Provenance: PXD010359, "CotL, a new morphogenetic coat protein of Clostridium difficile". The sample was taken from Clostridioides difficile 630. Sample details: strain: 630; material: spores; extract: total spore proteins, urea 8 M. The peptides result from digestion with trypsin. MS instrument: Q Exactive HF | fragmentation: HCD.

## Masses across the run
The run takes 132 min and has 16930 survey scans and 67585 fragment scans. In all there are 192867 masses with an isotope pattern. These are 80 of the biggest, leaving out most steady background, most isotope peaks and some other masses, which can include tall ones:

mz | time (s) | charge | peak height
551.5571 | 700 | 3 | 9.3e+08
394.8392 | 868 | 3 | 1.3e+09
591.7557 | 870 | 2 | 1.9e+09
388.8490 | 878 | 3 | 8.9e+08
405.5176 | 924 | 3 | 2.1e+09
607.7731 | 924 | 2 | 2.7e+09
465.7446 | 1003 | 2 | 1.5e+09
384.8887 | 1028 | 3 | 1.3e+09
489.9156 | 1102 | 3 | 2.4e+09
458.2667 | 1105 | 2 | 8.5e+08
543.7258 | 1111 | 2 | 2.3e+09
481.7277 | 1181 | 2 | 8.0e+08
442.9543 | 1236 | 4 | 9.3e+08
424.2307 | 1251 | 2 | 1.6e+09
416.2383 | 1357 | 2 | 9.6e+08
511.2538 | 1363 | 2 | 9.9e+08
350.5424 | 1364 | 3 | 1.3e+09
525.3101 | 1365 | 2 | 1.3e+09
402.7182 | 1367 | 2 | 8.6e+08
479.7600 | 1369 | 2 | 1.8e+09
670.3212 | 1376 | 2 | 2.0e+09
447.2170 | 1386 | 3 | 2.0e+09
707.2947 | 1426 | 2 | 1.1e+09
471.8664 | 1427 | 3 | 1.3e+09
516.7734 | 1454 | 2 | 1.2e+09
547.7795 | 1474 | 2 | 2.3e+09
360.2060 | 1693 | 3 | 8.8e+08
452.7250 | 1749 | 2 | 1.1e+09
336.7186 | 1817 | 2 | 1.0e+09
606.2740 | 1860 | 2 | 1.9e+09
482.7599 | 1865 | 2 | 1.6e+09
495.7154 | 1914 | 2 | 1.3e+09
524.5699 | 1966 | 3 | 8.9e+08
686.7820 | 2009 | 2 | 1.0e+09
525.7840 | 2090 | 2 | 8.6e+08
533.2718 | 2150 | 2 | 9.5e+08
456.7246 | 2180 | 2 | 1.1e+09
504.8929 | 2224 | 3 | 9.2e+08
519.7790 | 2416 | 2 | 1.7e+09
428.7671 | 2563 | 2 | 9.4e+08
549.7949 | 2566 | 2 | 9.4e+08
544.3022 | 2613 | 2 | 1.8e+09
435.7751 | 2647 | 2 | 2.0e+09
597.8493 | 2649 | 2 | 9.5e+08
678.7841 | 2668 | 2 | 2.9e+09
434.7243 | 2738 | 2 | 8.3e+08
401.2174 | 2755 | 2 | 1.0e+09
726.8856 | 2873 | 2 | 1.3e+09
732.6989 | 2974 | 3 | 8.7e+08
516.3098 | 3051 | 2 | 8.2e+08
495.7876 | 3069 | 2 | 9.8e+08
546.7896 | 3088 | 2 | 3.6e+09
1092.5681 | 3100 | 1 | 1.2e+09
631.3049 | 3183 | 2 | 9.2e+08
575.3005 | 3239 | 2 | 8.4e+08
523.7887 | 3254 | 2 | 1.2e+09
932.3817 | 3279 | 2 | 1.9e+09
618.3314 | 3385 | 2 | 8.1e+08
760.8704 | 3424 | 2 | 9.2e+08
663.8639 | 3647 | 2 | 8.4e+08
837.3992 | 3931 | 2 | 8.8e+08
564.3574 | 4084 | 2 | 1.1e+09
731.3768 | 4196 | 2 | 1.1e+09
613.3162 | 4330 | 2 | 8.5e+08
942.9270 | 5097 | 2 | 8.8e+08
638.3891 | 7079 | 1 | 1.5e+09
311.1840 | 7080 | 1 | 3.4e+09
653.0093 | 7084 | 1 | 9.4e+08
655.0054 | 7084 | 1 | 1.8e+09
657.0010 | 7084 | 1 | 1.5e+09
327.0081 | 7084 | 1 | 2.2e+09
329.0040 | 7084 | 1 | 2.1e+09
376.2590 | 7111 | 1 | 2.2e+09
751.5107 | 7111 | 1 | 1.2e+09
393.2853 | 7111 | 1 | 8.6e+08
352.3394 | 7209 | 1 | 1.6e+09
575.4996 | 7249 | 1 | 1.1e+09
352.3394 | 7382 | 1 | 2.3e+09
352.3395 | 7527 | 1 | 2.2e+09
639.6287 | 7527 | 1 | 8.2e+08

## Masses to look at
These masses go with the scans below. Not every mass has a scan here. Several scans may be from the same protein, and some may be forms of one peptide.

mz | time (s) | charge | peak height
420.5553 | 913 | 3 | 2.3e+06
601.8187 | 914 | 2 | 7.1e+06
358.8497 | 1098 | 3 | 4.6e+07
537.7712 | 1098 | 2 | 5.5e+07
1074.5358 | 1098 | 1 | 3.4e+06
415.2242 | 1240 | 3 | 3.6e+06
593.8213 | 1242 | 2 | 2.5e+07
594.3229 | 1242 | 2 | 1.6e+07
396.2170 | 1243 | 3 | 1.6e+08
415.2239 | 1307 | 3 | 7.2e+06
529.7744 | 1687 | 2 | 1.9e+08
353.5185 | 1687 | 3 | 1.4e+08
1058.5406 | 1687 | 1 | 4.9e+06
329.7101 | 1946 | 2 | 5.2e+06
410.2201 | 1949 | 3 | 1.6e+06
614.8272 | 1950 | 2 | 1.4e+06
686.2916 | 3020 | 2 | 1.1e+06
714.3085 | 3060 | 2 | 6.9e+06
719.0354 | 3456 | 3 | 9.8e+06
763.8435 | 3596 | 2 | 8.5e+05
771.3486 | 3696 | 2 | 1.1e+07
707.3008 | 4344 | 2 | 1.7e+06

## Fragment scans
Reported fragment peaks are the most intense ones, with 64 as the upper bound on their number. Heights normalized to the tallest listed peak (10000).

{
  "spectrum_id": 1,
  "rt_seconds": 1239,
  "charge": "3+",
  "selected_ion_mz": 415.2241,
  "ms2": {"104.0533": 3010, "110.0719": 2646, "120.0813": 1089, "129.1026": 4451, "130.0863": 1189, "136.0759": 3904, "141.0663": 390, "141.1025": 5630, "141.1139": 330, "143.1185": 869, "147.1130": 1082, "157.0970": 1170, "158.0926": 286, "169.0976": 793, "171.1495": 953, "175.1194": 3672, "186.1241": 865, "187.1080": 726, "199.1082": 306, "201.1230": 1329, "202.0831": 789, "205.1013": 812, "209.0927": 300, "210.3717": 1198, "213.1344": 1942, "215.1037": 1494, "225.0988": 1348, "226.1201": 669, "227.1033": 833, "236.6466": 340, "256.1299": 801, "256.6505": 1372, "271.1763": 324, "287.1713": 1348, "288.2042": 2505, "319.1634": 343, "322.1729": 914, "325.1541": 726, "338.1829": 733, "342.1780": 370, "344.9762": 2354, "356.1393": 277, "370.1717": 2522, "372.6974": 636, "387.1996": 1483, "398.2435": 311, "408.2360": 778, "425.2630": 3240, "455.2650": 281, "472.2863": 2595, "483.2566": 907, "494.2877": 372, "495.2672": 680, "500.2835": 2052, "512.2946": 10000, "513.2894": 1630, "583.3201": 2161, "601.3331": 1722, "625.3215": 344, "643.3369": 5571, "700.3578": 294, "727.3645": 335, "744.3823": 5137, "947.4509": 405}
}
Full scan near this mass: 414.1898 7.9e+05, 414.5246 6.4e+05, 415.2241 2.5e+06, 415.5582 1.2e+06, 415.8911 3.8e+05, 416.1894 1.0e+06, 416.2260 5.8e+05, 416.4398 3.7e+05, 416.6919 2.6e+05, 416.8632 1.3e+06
Matched peaks: 175.1194 -> y1, 288.2042 -> y2, 425.2630 -> y3, 213.1344 -> y3++, 512.2946 -> y4, 256.6505 -> y4++, 643.3369 -> y5, 322.1729 -> y5++, 744.3823 -> y6, 372.6974 -> y6++, 186.1241 -> b1, 387.1996 -> b4, 500.2835 -> b5, 601.3331 -> b6, 158.0926 -> y1-NH3, 271.1763 -> y2-NH3, 408.2360 -> y3-NH3, 494.2877 -> y4-H2O, 495.2672 -> y4-NH3, 625.3215 -> y5-H2O, 727.3645 -> y6-NH3, 256.1299 -> b2-NH3, 370.1717 -> b4-NH3, 483.2566 -> b5-NH3, 583.3201 -> b6-H2O, 472.2863 -> a5, 202.0831 -> internal-SGG, 225.0988 -> internal-SH, 338.1829 -> internal-SHL, 356.1393 -> internal-MSH, 104.0533 -> immonium M, 110.0719 -> immonium H
Rank 1: (cam)-KSGGITMSHLR 80%; K(cam)SGGITMSHLR 5%
The fragments leave the site open.
Source protein: Pyruvate:ferredoxin oxidoreductase (pfo, Q183B6)

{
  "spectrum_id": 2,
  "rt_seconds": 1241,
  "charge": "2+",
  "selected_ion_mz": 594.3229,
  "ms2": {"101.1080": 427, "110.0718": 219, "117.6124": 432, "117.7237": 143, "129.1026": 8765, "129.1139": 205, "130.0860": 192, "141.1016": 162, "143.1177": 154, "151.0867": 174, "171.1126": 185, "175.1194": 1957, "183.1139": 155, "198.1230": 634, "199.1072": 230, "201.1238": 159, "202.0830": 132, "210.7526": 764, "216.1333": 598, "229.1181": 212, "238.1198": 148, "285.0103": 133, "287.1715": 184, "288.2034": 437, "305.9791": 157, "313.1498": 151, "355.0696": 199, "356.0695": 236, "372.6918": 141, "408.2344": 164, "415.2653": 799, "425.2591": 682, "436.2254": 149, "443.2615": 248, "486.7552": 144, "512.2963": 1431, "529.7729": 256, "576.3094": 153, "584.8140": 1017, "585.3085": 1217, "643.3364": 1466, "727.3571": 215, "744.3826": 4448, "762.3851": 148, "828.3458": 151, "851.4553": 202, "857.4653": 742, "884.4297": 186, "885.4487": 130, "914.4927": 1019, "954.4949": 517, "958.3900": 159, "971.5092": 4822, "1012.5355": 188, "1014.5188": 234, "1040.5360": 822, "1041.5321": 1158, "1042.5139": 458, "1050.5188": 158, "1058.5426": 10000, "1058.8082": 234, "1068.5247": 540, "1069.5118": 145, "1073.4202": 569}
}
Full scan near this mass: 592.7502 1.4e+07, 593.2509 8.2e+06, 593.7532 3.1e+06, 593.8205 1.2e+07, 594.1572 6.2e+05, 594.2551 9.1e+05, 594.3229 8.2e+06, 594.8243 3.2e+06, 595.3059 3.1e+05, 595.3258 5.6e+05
Matched peaks: 175.1194 -> y1, 288.2034 -> y2, 425.2591 -> y3, 512.2963 -> y4, 643.3364 -> y5, 744.3826 -> y6, 372.6918 -> y6++, 857.4653 -> y7, 914.4927 -> y8, 971.5092 -> y9, 1058.5426 -> y10, 529.7729 -> y10++, 216.1333 -> b2, 443.2615 -> b5, 762.3851 -> b8, 1012.5355 -> b10, 408.2344 -> y3-NH3, 727.3571 -> y6-NH3, 954.4949 -> y9-NH3, 1040.5360 -> y10-H2O, 1041.5321 -> y10-NH3, 198.1230 -> b2-H2O, 199.1072 -> b2-NH3, 313.1498 -> b4-NH3, 101.1080 -> a1, 415.2653 -> a5, 584.8140 -> parent-H2O++, 585.3085 -> parent-NH3++, 143.1177 -> internal-GI-CO, 171.1126 -> internal-GI, 202.0830 -> internal-SGG, 110.0718 -> immonium H, 129.1139 -> immonium R
Rank 1: KSGGITMSHLR at M+1 99%
Source protein: Pyruvate:ferredoxin oxidoreductase (pfo, Q183B6)

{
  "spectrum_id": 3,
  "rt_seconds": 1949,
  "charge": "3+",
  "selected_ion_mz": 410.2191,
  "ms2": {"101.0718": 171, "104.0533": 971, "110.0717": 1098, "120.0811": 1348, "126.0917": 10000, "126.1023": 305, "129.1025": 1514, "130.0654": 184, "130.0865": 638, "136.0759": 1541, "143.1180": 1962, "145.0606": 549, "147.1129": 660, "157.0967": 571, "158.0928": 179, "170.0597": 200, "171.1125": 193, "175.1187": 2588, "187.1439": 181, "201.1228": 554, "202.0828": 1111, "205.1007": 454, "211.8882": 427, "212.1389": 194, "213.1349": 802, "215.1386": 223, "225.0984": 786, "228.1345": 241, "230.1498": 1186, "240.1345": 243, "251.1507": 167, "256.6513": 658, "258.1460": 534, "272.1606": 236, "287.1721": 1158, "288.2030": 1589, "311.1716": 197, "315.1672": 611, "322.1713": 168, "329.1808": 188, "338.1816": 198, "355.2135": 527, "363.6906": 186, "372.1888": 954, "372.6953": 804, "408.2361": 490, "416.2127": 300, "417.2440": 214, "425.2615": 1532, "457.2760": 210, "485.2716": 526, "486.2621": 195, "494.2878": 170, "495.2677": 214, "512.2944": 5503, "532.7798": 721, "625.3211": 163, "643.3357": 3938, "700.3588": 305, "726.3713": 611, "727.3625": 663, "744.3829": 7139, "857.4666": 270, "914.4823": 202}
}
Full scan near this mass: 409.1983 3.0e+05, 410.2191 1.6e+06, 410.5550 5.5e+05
Matched peaks: 175.1187 -> y1, 288.2030 -> y2, 425.2615 -> y3, 213.1349 -> y3++, 512.2944 -> y4, 256.6513 -> y4++, 643.3357 -> y5, 322.1713 -> y5++, 744.3829 -> y6, 372.6953 -> y6++, 857.4666 -> y7, 914.4823 -> y8, 486.2621 -> y9++, 171.1125 -> b1, 258.1460 -> b2, 315.1672 -> b3, 372.1888 -> b4, 485.2716 -> b5, 158.0928 -> y1-NH3, 408.2361 -> y3-NH3, 494.2878 -> y4-H2O, 495.2677 -> y4-NH3, 625.3211 -> y5-H2O, 726.3713 -> y6-H2O, 727.3625 -> y6-NH3, 363.6906 -> y6-H2O++, 240.1345 -> b2-H2O, 143.1180 -> a1, 230.1498 -> a2, 287.1721 -> a3, 457.2760 -> a5, 145.0606 -> internal-SG, 187.1439 -> internal-IT-CO, 202.0828 -> internal-SGG, 215.1386 -> internal-IT, 225.0984 -> internal-SH, 228.1345 -> internal-GGI, 251.1507 -> internal-HL, 272.1606 -> internal-GIT, 329.1808 -> internal-GGIT, 338.1816 -> internal-SHL, 104.0533 -> immonium M, 110.0717 -> immonium H
Rank 1: (ac)-KSGGITMSHLR 80%
Source protein: Pyruvate:ferredoxin oxidoreductase (pfo, Q183B6), if the peptide is right

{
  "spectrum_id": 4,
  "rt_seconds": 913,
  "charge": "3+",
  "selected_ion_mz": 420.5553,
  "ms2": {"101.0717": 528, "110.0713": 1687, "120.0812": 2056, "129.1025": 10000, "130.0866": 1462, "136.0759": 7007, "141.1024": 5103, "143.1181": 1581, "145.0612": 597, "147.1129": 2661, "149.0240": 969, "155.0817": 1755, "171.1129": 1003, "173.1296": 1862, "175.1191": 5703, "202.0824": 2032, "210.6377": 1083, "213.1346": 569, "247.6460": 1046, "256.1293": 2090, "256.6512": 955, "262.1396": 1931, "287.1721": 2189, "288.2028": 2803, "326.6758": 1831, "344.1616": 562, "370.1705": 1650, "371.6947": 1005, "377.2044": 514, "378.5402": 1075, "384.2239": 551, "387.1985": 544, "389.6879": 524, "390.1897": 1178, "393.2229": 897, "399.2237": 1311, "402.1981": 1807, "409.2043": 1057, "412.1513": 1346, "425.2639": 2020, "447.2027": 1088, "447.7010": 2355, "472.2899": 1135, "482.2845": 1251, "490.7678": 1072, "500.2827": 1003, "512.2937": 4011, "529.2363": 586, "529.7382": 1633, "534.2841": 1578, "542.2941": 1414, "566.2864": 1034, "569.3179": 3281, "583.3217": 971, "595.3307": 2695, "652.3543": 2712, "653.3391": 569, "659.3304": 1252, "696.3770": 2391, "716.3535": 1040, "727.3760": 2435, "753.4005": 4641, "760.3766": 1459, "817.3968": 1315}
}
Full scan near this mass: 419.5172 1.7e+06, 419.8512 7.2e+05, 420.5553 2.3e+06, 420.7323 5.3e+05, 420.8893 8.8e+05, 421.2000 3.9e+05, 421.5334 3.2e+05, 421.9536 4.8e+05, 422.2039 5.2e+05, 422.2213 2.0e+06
Matched peaks: nothing assigned
Rank 1: none found

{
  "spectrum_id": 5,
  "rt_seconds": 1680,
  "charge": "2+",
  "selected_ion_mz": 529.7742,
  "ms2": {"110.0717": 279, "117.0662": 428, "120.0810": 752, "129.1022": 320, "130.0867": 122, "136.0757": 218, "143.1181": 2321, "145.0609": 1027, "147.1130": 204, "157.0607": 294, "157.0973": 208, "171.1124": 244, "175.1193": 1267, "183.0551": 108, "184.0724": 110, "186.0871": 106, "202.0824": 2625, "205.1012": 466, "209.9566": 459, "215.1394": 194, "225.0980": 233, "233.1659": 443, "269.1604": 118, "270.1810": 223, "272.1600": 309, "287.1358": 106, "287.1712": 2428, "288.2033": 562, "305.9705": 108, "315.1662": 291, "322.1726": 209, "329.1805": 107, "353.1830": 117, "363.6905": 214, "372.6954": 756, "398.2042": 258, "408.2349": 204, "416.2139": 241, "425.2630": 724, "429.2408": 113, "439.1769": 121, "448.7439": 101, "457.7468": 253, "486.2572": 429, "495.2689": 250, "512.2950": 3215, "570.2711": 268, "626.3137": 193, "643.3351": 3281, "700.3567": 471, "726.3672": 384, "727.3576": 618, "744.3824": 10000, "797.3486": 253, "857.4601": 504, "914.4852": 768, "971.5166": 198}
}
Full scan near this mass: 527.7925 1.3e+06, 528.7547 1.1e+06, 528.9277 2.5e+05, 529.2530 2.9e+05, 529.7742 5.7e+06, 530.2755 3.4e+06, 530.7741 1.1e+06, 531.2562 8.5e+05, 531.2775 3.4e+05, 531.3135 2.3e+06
Matched peaks: 175.1193 -> y1, 288.2033 -> y2, 425.2630 -> y3, 512.2950 -> y4, 643.3351 -> y5, 322.1726 -> y5++, 744.3824 -> y6, 372.6954 -> y6++, 857.4601 -> y7, 429.2408 -> y7++, 914.4852 -> y8, 457.7468 -> y8++, 971.5166 -> y9, 486.2572 -> y9++, 145.0609 -> b2, 202.0824 -> b3, 315.1662 -> b4, 416.2139 -> b5, 408.2349 -> y3-NH3, 495.2689 -> y4-NH3, 626.3137 -> y5-NH3, 726.3672 -> y6-H2O, 727.3576 -> y6-NH3, 363.6905 -> y6-H2O++, 448.7439 -> y8-H2O++, 184.0724 -> b3-H2O, 398.2042 -> b5-H2O, 117.0662 -> a2, 287.1712 -> a4, 143.1181 -> internal-GI-CO, 171.1124 -> internal-GI, 215.1394 -> internal-IT, 225.0980 -> internal-SH, 272.1600 -> internal-GIT, 329.1805 -> internal-GGIT, 110.0717 -> immonium H
Rank 1: SGGITMSHLR 99%
Source protein: Pyruvate:ferredoxin oxidoreductase (pfo, Q183B6)

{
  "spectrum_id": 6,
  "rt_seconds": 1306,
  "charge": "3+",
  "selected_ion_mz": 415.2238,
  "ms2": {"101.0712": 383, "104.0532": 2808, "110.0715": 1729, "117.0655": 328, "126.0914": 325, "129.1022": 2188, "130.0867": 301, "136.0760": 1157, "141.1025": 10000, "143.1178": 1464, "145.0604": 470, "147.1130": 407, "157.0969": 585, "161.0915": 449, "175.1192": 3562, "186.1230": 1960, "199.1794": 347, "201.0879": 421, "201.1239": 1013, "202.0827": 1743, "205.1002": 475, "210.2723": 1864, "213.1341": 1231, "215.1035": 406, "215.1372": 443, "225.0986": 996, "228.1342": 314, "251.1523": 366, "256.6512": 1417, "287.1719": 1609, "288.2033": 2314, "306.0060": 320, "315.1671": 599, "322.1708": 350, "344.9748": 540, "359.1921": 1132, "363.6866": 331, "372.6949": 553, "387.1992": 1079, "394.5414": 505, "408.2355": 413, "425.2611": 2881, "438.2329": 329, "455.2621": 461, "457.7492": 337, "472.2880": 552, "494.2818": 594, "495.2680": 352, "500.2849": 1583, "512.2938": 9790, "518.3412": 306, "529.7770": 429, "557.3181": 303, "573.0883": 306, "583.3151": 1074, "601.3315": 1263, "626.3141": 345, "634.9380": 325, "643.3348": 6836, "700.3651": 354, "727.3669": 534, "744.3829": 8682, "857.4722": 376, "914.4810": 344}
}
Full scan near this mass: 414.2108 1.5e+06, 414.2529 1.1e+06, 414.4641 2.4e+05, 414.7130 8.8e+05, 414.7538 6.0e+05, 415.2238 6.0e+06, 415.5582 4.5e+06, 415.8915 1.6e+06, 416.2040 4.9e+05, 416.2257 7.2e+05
Relative to scan 5, this peptide measures about 185.12 Da heavier. The peaks in common include scan 5's y4, y5, y5++, y6, y6++, y7, y8 and y8++. Moved by the same mass: that scan's b3 to 387.1992 (b4 here), b4 to 500.2849 (b5 here), b5 to 601.3315 (b6 here).
Matched peaks: 175.1192 -> y1, 288.2033 -> y2, 425.2611 -> y3, 213.1341 -> y3++, 512.2938 -> y4, 256.6512 -> y4++, 643.3348 -> y5, 322.1708 -> y5++, 744.3829 -> y6, 372.6949 -> y6++, 857.4722 -> y7, 914.4810 -> y8, 457.7492 -> y8++, 529.7770 -> y10++, 186.1230 -> b1, 387.1992 -> b4, 500.2849 -> b5, 601.3315 -> b6, 408.2355 -> y3-NH3, 494.2818 -> y4-H2O, 495.2680 -> y4-NH3, 626.3141 -> y5-NH3, 363.6866 -> y6-H2O++, 583.3151 -> b6-H2O, 472.2880 -> a5, 117.0655 -> internal-SG-CO, 145.0604 -> internal-SG, 202.0827 -> internal-SGG, 215.1372 -> internal-IT, 225.0986 -> internal-SH, 228.1342 -> internal-GGI, 251.1523 -> internal-HL, 315.1671 -> internal-SGGI, 104.0532 -> immonium M, 110.0715 -> immonium H
Rank 1: (cam)-KSGGITMSHLR 70%; K(cam)SGGITMSHLR 15%
The fragments leave the site open.
Source protein: Pyruvate:ferredoxin oxidoreductase (pfo, Q183B6)

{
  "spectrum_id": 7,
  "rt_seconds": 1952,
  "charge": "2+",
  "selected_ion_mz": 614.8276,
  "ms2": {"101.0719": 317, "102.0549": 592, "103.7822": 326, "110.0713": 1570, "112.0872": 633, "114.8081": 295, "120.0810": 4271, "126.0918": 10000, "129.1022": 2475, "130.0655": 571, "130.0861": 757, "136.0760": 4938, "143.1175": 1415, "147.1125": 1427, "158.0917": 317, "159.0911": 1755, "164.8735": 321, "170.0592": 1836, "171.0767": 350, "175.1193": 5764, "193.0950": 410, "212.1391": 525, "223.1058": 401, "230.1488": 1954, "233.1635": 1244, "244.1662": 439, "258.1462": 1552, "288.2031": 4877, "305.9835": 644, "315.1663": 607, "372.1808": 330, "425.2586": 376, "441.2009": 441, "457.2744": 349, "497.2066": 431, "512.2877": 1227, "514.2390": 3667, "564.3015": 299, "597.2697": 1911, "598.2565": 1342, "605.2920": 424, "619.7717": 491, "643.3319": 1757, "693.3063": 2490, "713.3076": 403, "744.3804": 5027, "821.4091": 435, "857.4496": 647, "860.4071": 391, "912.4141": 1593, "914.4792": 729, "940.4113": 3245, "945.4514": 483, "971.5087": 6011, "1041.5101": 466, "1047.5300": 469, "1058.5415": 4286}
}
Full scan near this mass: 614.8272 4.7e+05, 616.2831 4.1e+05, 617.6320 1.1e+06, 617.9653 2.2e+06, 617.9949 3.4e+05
Relative to scan 5, the neutral mass is about 170.11 Da heavier. Recurring here: scan 5's y2, y3, y4, y5, y6, y7, y8 and y9. Moved by the same mass: that scan's b2 to 315.1663 (b3 here), b3 to 372.1808 (b4 here).
Matched peaks: 175.1193 -> y1, 288.2031 -> y2, 425.2586 -> y3, 512.2877 -> y4, 643.3319 -> y5, 744.3804 -> y6, 857.4496 -> y7, 914.4792 -> y8, 971.5087 -> y9, 1058.5415 -> y10, 258.1462 -> b2, 315.1663 -> b3, 372.1808 -> b4, 158.0917 -> y1-NH3, 1041.5101 -> y10-NH3, 143.1175 -> a1, 230.1488 -> a2, 110.0713 -> immonium H, 112.0872 -> immonium R-NH3
Rank 1: (ac)-KSGGITMSHLR 80%; K(ac)SGGITMSHLR 10%
The fragments leave the site open.
Source protein: Pyruvate:ferredoxin oxidoreductase (pfo, Q183B6)

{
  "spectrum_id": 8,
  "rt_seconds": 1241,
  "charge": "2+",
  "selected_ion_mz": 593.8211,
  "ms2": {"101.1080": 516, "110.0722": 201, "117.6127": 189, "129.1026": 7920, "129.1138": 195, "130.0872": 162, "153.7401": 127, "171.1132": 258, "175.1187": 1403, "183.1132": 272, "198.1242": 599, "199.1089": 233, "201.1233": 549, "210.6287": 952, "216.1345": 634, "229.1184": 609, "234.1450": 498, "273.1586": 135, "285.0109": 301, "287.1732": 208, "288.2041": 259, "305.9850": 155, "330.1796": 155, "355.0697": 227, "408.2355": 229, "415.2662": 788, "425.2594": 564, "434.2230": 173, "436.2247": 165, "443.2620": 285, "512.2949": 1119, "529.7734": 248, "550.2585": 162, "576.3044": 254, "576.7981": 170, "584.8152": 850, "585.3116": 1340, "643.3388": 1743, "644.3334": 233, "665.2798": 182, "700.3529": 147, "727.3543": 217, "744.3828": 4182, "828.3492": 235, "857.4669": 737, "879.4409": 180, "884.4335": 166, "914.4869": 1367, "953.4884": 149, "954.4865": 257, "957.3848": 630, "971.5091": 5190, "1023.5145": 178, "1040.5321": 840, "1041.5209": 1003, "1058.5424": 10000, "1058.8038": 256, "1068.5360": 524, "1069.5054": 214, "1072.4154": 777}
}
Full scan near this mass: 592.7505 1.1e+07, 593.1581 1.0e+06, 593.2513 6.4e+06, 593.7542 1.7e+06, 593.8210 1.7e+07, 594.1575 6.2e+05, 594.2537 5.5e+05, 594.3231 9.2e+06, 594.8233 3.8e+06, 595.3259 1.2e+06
Against scan 5, the neutral mass is about 128.09 Da heavier. Recurring here: scan 5's y2, y3, y4, y5, y6, y7, y8 and y9. Moved by the same mass: that scan's b2 to 273.1586 (b3 here), b3 to 330.1796 (b4 here), b4 to 443.2620 (b5 here).
Matched peaks: 175.1187 -> y1, 288.2041 -> y2, 425.2594 -> y3, 512.2949 -> y4, 643.3388 -> y5, 744.3828 -> y6, 857.4669 -> y7, 914.4869 -> y8, 971.5091 -> y9, 1058.5424 -> y10, 529.7734 -> y10++, 216.1345 -> b2, 273.1586 -> b3, 330.1796 -> b4, 443.2620 -> b5, 408.2355 -> y3-NH3, 727.3543 -> y6-NH3, 953.4884 -> y9-H2O, 954.4865 -> y9-NH3, 1040.5321 -> y10-H2O, 1041.5209 -> y10-NH3, 198.1242 -> b2-H2O, 199.1089 -> b2-NH3, 101.1080 -> a1, 415.2662 -> a5, 584.8152 -> parent-H2O++, 585.3116 -> parent-NH3++, 171.1132 -> internal-GI, 110.0722 -> immonium H, 129.1138 -> immonium R
Rank 1: KSGGITMSHLR 99%
Source protein: Pyruvate:ferredoxin oxidoreductase (pfo, Q183B6)

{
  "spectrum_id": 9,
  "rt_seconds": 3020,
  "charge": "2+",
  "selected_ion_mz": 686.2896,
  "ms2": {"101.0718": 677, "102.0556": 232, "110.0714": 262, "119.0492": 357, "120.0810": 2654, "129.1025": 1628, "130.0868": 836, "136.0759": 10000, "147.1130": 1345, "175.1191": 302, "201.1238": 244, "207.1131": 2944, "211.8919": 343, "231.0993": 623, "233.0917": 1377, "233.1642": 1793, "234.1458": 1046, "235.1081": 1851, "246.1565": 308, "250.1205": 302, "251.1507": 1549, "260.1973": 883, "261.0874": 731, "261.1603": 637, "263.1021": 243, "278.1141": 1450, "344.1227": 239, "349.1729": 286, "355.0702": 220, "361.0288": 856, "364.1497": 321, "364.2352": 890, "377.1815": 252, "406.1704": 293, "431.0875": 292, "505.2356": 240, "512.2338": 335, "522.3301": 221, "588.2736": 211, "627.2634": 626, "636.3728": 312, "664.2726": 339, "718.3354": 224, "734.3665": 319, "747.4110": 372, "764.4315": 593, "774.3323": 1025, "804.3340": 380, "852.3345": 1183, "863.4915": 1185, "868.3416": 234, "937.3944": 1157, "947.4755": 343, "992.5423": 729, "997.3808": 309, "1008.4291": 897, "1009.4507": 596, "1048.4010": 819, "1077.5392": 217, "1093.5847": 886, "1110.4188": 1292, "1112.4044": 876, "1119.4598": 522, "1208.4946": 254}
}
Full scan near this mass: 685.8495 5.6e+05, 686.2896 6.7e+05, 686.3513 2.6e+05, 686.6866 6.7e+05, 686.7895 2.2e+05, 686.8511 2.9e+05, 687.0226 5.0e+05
Matched peaks: 147.1130 -> y1, 234.1458 -> y2, 349.1729 -> y3, 512.2338 -> y4, 627.2634 -> y5, 774.3323 -> y6, 937.3944 -> y7, 1008.4291 -> y8, 235.1081 -> b2, 364.1497 -> b3, 129.1025 -> y1-H2O, 130.0868 -> y1-NH3, 1119.4598 -> y9-H2O, 207.1131 -> a2, 263.1021 -> internal-FD, 120.0810 -> immonium F, 136.0759 -> immonium Y
Rank 1: YAQ(deam)AYFDYDSK 99%
Source protein: Pyruvate:ferredoxin oxidoreductase (pfo, Q183B6)

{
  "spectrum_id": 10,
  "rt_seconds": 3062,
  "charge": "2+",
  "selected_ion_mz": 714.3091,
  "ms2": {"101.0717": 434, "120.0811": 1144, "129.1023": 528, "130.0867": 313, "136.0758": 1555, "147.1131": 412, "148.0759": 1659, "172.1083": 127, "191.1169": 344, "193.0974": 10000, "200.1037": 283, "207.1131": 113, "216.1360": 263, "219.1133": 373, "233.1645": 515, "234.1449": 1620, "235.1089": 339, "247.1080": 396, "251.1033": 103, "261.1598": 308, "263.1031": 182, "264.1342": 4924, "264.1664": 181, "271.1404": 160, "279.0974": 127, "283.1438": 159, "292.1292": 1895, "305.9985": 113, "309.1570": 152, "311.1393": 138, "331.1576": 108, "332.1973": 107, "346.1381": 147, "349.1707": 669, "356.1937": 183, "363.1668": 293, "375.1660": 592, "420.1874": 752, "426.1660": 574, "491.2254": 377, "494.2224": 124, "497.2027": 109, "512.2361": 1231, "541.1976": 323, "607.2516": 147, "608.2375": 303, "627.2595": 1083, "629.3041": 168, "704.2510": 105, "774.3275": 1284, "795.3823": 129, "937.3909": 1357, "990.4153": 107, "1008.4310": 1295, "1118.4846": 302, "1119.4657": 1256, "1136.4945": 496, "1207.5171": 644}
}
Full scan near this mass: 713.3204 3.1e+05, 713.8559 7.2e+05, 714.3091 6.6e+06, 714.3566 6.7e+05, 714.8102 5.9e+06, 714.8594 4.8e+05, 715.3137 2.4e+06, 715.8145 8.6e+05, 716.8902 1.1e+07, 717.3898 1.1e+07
Relative to scan 9, this peptide measures about 56.04 Da heavier. Recurring here: scan 9's y1, y2, y3, y4, y5, y6, y7 and y8. Moved by the same mass: that scan's b3 to 420.1874.
Matched peaks: 147.1131 -> y1, 234.1449 -> y2, 349.1707 -> y3, 512.2361 -> y4, 627.2595 -> y5, 774.3275 -> y6, 937.3909 -> y7, 1008.4310 -> y8, 1136.4945 -> y9, 1207.5171 -> y10, 292.1292 -> b2, 420.1874 -> b3, 491.2254 -> b4, 129.1023 -> y1-H2O, 130.0867 -> y1-NH3, 216.1360 -> y2-H2O, 331.1576 -> y3-H2O, 494.2224 -> y4-H2O, 990.4153 -> y8-H2O, 1118.4846 -> y9-H2O, 1119.4657 -> y9-NH3, 193.0974 -> a1, 264.1342 -> a2, 172.1083 -> internal-AQ-CO, 200.1037 -> internal-AQ, 207.1131 -> internal-AY-CO, 235.1089 -> internal-AY, 251.1033 -> internal-DY-CO, 263.1031 -> internal-FD, 271.1404 -> internal-AQA, 279.0974 -> internal-DY, 283.1438 -> internal-YF-CO, 311.1393 -> internal-YF, 363.1668 -> internal-QAY, 426.1660 -> internal-YFD, 497.2027 -> internal-AYFD, 101.0717 -> immonium Q, 120.0811 -> immonium F, 136.0758 -> immonium Y
Rank 1: (cam)-YAQAYFDYDSK 80%
Source protein: Pyruvate:ferredoxin oxidoreductase (pfo, Q183B6), if the peptide is right

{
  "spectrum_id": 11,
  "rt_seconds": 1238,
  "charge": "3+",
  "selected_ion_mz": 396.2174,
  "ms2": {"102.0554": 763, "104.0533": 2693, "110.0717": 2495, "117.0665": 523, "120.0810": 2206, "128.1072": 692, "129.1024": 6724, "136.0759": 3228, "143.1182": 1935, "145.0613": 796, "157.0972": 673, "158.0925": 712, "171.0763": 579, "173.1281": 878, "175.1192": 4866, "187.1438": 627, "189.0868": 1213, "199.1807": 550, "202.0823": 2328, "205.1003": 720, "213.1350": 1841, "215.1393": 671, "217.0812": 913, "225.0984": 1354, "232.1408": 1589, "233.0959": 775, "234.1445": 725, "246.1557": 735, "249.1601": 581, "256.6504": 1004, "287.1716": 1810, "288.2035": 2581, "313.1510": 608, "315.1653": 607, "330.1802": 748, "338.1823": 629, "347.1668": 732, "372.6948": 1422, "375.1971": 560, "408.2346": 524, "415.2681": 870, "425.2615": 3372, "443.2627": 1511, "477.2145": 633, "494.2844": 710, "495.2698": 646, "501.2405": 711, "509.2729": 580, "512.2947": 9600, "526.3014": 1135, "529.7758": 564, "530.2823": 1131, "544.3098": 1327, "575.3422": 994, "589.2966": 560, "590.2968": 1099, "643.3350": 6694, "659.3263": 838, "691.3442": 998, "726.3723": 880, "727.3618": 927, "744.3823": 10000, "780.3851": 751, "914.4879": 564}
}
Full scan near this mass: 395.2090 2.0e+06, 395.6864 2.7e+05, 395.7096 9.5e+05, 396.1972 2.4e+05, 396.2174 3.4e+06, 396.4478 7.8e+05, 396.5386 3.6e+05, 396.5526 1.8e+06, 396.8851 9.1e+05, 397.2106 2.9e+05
The same neutral mass as scan 8, at another charge and at about the same time. Shared peaks include that scan's y1, y2, y3, y4, y5, y6, y8 and y10++.
Matched peaks: 175.1192 -> y1, 288.2035 -> y2, 425.2615 -> y3, 213.1350 -> y3++, 512.2947 -> y4, 256.6504 -> y4++, 643.3350 -> y5, 744.3823 -> y6, 372.6948 -> y6++, 914.4879 -> y8, 529.7758 -> y10++, 330.1802 -> b4, 443.2627 -> b5, 544.3098 -> b6, 338.1823 -> b7++, 158.0925 -> y1-NH3, 408.2346 -> y3-NH3, 494.2844 -> y4-H2O, 495.2698 -> y4-NH3, 726.3723 -> y6-H2O, 727.3618 -> y6-NH3, 313.1510 -> b4-NH3, 526.3014 -> b6-H2O, 415.2681 -> a5, 117.0665 -> internal-SG-CO, 145.0613 -> internal-SG, 187.1438 -> internal-IT-CO, 202.0823 -> internal-SGG, 205.1003 -> internal-TM-CO, 215.1393 -> internal-IT, 225.0984 -> internal-SH, 233.0959 -> internal-TM, 315.1653 -> internal-SGGI, 104.0533 -> immonium M, 110.0717 -> immonium H
Rank 1: KSGGITMSHLR 99%
Source protein: Pyruvate:ferredoxin oxidoreductase (pfo, Q183B6)

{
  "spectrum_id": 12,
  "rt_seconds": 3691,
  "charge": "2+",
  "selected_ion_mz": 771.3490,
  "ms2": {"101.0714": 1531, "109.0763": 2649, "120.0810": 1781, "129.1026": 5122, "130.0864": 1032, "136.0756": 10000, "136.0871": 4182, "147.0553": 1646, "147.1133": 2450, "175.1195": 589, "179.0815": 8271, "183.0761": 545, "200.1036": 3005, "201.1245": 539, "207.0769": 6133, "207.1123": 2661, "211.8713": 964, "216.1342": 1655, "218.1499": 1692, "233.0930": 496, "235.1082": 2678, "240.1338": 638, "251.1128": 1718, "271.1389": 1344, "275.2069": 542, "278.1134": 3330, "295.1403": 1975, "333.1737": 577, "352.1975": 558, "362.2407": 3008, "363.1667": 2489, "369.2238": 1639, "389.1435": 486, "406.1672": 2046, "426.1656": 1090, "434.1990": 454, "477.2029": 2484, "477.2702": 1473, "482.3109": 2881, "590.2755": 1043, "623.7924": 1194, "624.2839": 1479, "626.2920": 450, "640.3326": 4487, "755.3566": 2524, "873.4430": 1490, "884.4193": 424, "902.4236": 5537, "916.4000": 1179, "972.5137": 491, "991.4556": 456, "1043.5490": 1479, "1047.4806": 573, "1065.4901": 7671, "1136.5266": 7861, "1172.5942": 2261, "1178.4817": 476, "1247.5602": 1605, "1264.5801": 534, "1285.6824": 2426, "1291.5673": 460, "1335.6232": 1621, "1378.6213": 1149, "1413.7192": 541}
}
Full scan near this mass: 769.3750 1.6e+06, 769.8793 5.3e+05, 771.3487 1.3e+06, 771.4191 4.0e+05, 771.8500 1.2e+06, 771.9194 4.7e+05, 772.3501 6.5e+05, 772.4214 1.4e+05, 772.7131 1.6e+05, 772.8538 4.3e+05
Matched peaks: 147.1133 -> y1, 275.2069 -> y2, 362.2407 -> y3, 477.2702 -> y4, 640.3326 -> y5, 755.3566 -> y6, 902.4236 -> y7, 1065.4901 -> y8, 1136.5266 -> y9, 1264.5801 -> y10, 1335.6232 -> y11, 207.0769 -> b1, 278.1134 -> b2, 406.1672 -> b3, 477.2029 -> b4, 129.1026 -> y1-H2O, 130.0864 -> y1-NH3, 884.4193 -> y7-H2O, 1047.4806 -> y8-H2O, 1247.5602 -> y10-NH3, 623.7924 -> y10-H2O++, 624.2839 -> y10-NH3++, 389.1435 -> b3-NH3, 179.0815 -> a1, 200.1036 -> internal-AQ, 207.1123 -> internal-AY-CO, 216.1342 -> internal-SK, 235.1082 -> internal-AY, 271.1389 -> internal-AQA, 363.1667 -> internal-QAY, 426.1656 -> internal-YFD, 101.0714 -> immonium Q, 120.0810 -> immonium F, 136.0756 -> immonium Y
Rank 1: (carb)-YAQAYFDYDSKK 90%
Source protein: Pyruvate:ferredoxin oxidoreductase (pfo, Q183B6)

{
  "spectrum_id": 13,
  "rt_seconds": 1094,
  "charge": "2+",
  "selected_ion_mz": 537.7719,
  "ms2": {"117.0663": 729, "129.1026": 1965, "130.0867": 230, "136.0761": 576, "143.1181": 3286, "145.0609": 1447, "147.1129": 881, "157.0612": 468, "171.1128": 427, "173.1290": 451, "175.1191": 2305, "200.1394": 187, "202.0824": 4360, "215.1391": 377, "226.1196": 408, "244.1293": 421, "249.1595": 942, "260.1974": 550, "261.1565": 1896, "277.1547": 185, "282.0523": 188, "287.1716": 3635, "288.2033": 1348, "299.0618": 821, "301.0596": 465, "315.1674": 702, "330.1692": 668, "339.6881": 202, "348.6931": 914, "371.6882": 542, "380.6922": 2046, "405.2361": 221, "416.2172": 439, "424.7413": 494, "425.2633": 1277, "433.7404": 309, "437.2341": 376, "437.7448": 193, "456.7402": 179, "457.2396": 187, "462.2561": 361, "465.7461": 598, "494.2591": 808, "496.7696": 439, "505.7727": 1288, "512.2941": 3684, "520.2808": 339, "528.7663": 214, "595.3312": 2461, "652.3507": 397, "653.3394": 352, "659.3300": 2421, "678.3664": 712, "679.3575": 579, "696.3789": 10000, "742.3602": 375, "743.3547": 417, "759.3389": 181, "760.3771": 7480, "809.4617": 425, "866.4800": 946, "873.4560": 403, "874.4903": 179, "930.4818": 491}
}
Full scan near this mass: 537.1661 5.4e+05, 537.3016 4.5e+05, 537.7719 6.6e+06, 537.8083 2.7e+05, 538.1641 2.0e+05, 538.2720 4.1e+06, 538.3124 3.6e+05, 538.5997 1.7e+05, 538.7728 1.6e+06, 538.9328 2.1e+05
Against scan 5, the neutral mass is about 16.00 Da heavier. Shared peaks include scan 5's b2, b3, b4, b5, y1, y2, y3 and y4. Shifted by that mass, divided by the ion's charge: scan 5's y5 to 659.3300, y5++ to 330.1692, y6 to 760.3771, y6++ to 380.6922, y7 to 873.4560.
Matched peaks: 175.1191 -> y1, 288.2033 -> y2, 425.2633 -> y3, 512.2941 -> y4, 659.3300 -> y5, 330.1692 -> y5++, 760.3771 -> y6, 380.6922 -> y6++, 873.4560 -> y7, 437.2341 -> y7++, 930.4818 -> y8, 465.7461 -> y8++, 494.2591 -> y9++, 145.0609 -> b2, 202.0824 -> b3, 315.1674 -> b4, 416.2172 -> b5, 595.3312 -> y5-CH4SO, 696.3789 -> y6-CH4SO, 742.3602 -> y6-H2O, 743.3547 -> y6-NH3, 348.6931 -> y6-CH4SO++, 371.6882 -> y6-H2O++, 809.4617 -> y7-CH4SO, 405.2361 -> y7-CH4SO++, 866.4800 -> y8-CH4SO, 456.7402 -> y8-H2O++, 462.2561 -> y9-CH4SO++, 117.0663 -> a2, 287.1716 -> a4, 505.7727 -> parent-CH4SO++, 528.7663 -> parent-H2O++, 143.1181 -> internal-GI-CO, 171.1128 -> internal-GI, 215.1391 -> internal-IT, 457.2396 -> y8-H2O++ isotope
Rank 1: SGGITM(ox)SHLR 99%
Source protein: Pyruvate:ferredoxin oxidoreductase (pfo, Q183B6)

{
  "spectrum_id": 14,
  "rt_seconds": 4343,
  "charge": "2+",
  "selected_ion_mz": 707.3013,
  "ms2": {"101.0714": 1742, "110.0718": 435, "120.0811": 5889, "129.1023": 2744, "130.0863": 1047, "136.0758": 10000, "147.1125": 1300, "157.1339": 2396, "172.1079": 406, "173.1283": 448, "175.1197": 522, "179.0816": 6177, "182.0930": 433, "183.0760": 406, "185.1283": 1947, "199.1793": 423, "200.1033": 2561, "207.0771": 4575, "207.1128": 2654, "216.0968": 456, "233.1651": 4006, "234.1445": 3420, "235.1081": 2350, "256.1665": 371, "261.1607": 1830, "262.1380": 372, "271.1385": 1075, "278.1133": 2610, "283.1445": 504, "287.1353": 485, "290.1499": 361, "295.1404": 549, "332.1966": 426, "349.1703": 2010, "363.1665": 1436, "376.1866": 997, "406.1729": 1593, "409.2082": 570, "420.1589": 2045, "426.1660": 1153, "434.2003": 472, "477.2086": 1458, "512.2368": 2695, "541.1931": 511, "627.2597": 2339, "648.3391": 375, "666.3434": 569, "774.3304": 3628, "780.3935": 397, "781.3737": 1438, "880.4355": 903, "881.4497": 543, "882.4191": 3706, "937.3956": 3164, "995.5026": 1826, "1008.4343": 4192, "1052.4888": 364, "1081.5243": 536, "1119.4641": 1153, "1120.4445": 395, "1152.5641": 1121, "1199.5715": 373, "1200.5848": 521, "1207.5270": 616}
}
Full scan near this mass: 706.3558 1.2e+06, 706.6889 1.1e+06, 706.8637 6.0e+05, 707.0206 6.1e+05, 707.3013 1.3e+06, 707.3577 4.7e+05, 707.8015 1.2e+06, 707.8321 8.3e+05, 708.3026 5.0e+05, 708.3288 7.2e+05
Compared with scan 12, this peptide measures about 128.10 Da lighter. Recurring here: scan 12's b1, b2, b3, b4 and y1. Shifted by that mass: scan 12's y3 to 234.1445 (y2 here), y4 to 349.1703 (y3 here), y5 to 512.2368 (y4 here), y6 to 627.2597 (y5 here), y7 to 774.3304 (y6 here).
Matched peaks: 147.1125 -> y1, 234.1445 -> y2, 349.1703 -> y3, 512.2368 -> y4, 627.2597 -> y5, 774.3304 -> y6, 937.3956 -> y7, 1008.4343 -> y8, 1207.5270 -> y10, 207.0771 -> b1, 278.1133 -> b2, 406.1729 -> b3, 477.2086 -> b4, 129.1023 -> y1-H2O, 130.0863 -> y1-NH3, 1119.4641 -> y9-NH3, 179.0816 -> a1, 172.1079 -> internal-AQ-CO, 200.1033 -> internal-AQ, 207.1128 -> internal-AY-CO, 235.1081 -> internal-AY, 271.1385 -> internal-AQA, 363.1665 -> internal-QAY, 426.1660 -> internal-YFD, 434.2003 -> internal-AQAY, 541.1931 -> internal-FDYD, 101.0714 -> immonium Q, 120.0811 -> immonium F, 136.0758 -> immonium Y
Rank 1: (carb)-YAQAYFDYDSK 90%
Source protein: Pyruvate:ferredoxin oxidoreductase (pfo, Q183B6)

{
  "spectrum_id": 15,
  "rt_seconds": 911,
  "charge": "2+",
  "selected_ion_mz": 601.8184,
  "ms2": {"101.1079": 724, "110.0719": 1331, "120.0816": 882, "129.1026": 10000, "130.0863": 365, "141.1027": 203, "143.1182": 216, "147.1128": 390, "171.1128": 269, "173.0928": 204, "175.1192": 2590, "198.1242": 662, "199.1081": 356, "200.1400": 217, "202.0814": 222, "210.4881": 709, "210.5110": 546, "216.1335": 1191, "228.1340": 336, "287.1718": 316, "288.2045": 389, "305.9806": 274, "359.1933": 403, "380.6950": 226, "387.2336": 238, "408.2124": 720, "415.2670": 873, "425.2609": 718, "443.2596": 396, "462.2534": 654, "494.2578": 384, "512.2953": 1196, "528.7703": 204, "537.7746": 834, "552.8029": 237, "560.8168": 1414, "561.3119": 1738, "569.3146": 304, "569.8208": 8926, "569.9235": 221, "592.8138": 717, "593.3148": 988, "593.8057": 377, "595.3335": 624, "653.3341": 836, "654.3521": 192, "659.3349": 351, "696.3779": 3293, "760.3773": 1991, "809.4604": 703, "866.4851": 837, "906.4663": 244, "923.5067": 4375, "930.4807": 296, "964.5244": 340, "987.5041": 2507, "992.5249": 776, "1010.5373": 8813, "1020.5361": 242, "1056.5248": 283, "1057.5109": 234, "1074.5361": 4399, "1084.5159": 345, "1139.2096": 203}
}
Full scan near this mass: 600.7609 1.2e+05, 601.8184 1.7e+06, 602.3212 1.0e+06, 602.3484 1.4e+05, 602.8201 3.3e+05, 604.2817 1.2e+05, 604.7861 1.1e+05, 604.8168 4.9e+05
Against scan 11, the neutral mass is about 15.99 Da heavier. Shared peaks include that scan's b5, y1, y2, y3 and y4. Moved by the same mass, divided by the ion's charge: that scan's y5 to 659.3349, y6 to 760.3773, y6++ to 380.6950, y8 to 930.4807, y10++ to 537.7746.
Matched peaks: 175.1192 -> y1, 288.2045 -> y2, 425.2609 -> y3, 512.2953 -> y4, 659.3349 -> y5, 760.3773 -> y6, 380.6950 -> y6++, 930.4807 -> y8, 987.5041 -> y9, 494.2578 -> y9++, 1074.5361 -> y10, 537.7746 -> y10++, 216.1335 -> b2, 443.2596 -> b5, 595.3335 -> y5-CH4SO, 696.3779 -> y6-CH4SO, 809.4604 -> y7-CH4SO, 866.4851 -> y8-CH4SO, 923.5067 -> y9-CH4SO, 462.2534 -> y9-CH4SO++, 1010.5373 -> y10-CH4SO, 1056.5248 -> y10-H2O, 1057.5109 -> y10-NH3, 528.7703 -> y10-H2O++, 198.1242 -> b2-H2O, 199.1081 -> b2-NH3, 964.5244 -> b10-CH4SO, 101.1079 -> a1, 415.2670 -> a5, 569.8208 -> parent-CH4SO++, 592.8138 -> parent-H2O++, 593.3148 -> parent-NH3++, 202.0814 -> internal-SGG, 228.1340 -> internal-GGI, 110.0719 -> immonium H
Rank 1: KSGGITM(ox)SHLR 99%
Source protein: Pyruvate:ferredoxin oxidoreductase (pfo, Q183B6)

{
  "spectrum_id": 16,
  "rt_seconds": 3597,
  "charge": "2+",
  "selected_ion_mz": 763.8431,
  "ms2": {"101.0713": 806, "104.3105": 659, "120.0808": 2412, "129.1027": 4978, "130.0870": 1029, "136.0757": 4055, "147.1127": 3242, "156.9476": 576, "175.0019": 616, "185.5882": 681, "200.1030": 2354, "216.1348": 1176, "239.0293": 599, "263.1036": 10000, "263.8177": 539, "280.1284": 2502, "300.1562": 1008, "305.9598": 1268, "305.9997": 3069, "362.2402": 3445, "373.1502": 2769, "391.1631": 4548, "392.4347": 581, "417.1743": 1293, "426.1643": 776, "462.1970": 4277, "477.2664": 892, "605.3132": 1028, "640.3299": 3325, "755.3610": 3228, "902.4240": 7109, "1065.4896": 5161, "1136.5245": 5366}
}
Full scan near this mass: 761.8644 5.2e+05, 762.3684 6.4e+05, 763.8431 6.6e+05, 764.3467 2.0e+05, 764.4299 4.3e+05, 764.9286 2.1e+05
Against scan 12, this peptide measures about 15.01 Da lighter. Shared peaks include that scan's y1, y3, y4, y5, y6, y7, y8 and y9. Shifted by that mass: that scan's b2 to 263.1036, b3 to 391.1631, b4 to 462.1970.
Matched peaks: 147.1127 -> y1, 362.2402 -> y3, 477.2664 -> y4, 640.3299 -> y5, 755.3610 -> y6, 902.4240 -> y7, 1065.4896 -> y8, 1136.5245 -> y9, 263.1036 -> b2, 391.1631 -> b3, 462.1970 -> b4, 129.1027 -> y1-H2O, 130.0870 -> y1-NH3, 373.1502 -> b3-H2O, 200.1030 -> internal-AQ, 216.1348 -> internal-SK, 426.1643 -> internal-YFD, 101.0713 -> immonium Q, 120.0808 -> immonium F, 136.0757 -> immonium Y
Rank 1: (fo)-YAQAYFDYDSKK 90%
Source protein: Pyruvate:ferredoxin oxidoreductase (pfo, Q183B6)

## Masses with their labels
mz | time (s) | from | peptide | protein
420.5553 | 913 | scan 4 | unassigned | -
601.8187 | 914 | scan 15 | KSGGITM(ox)SHLR | pfo
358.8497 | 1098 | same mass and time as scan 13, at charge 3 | SGGITM(ox)SHLR | pfo
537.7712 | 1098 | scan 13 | SGGITM(ox)SHLR | pfo
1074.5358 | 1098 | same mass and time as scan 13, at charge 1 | SGGITM(ox)SHLR | pfo
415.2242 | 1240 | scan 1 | (cam)-KSGGITMSHLR (site uncertain) | pfo
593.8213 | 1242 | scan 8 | KSGGITMSHLR | pfo
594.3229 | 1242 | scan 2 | KSGGITMSHLR at M+1 | pfo
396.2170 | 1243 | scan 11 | KSGGITMSHLR | pfo
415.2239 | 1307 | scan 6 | (cam)-KSGGITMSHLR (site uncertain) | pfo
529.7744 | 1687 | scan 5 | SGGITMSHLR | pfo
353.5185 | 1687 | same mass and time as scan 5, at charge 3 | SGGITMSHLR | pfo
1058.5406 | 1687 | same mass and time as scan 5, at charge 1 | SGGITMSHLR | pfo
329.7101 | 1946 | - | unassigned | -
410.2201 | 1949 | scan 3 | (ac)-KSGGITMSHLR (uncertain) | pfo, if the peptide is right
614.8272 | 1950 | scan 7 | (ac)-KSGGITMSHLR (site uncertain) | pfo
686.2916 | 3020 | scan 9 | YAQ(deam)AYFDYDSK | pfo
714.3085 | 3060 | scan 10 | (cam)-YAQAYFDYDSK (uncertain) | pfo, if the peptide is right
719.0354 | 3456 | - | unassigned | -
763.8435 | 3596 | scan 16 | (fo)-YAQAYFDYDSKK | pfo
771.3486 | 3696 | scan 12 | (carb)-YAQAYFDYDSKK | pfo
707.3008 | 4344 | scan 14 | (carb)-YAQAYFDYDSK | pfo

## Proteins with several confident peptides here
- Scans 1, 2, 5, 6, 7, 8, 9, 11, 12, 13, 14, 15 and 16: 4 peptides of Pyruvate:ferredoxin oxidoreductase (pfo, Q183B6). These scans cover residues 447-468 of its 1179 residues. Scans 3 and 10 may belong here too.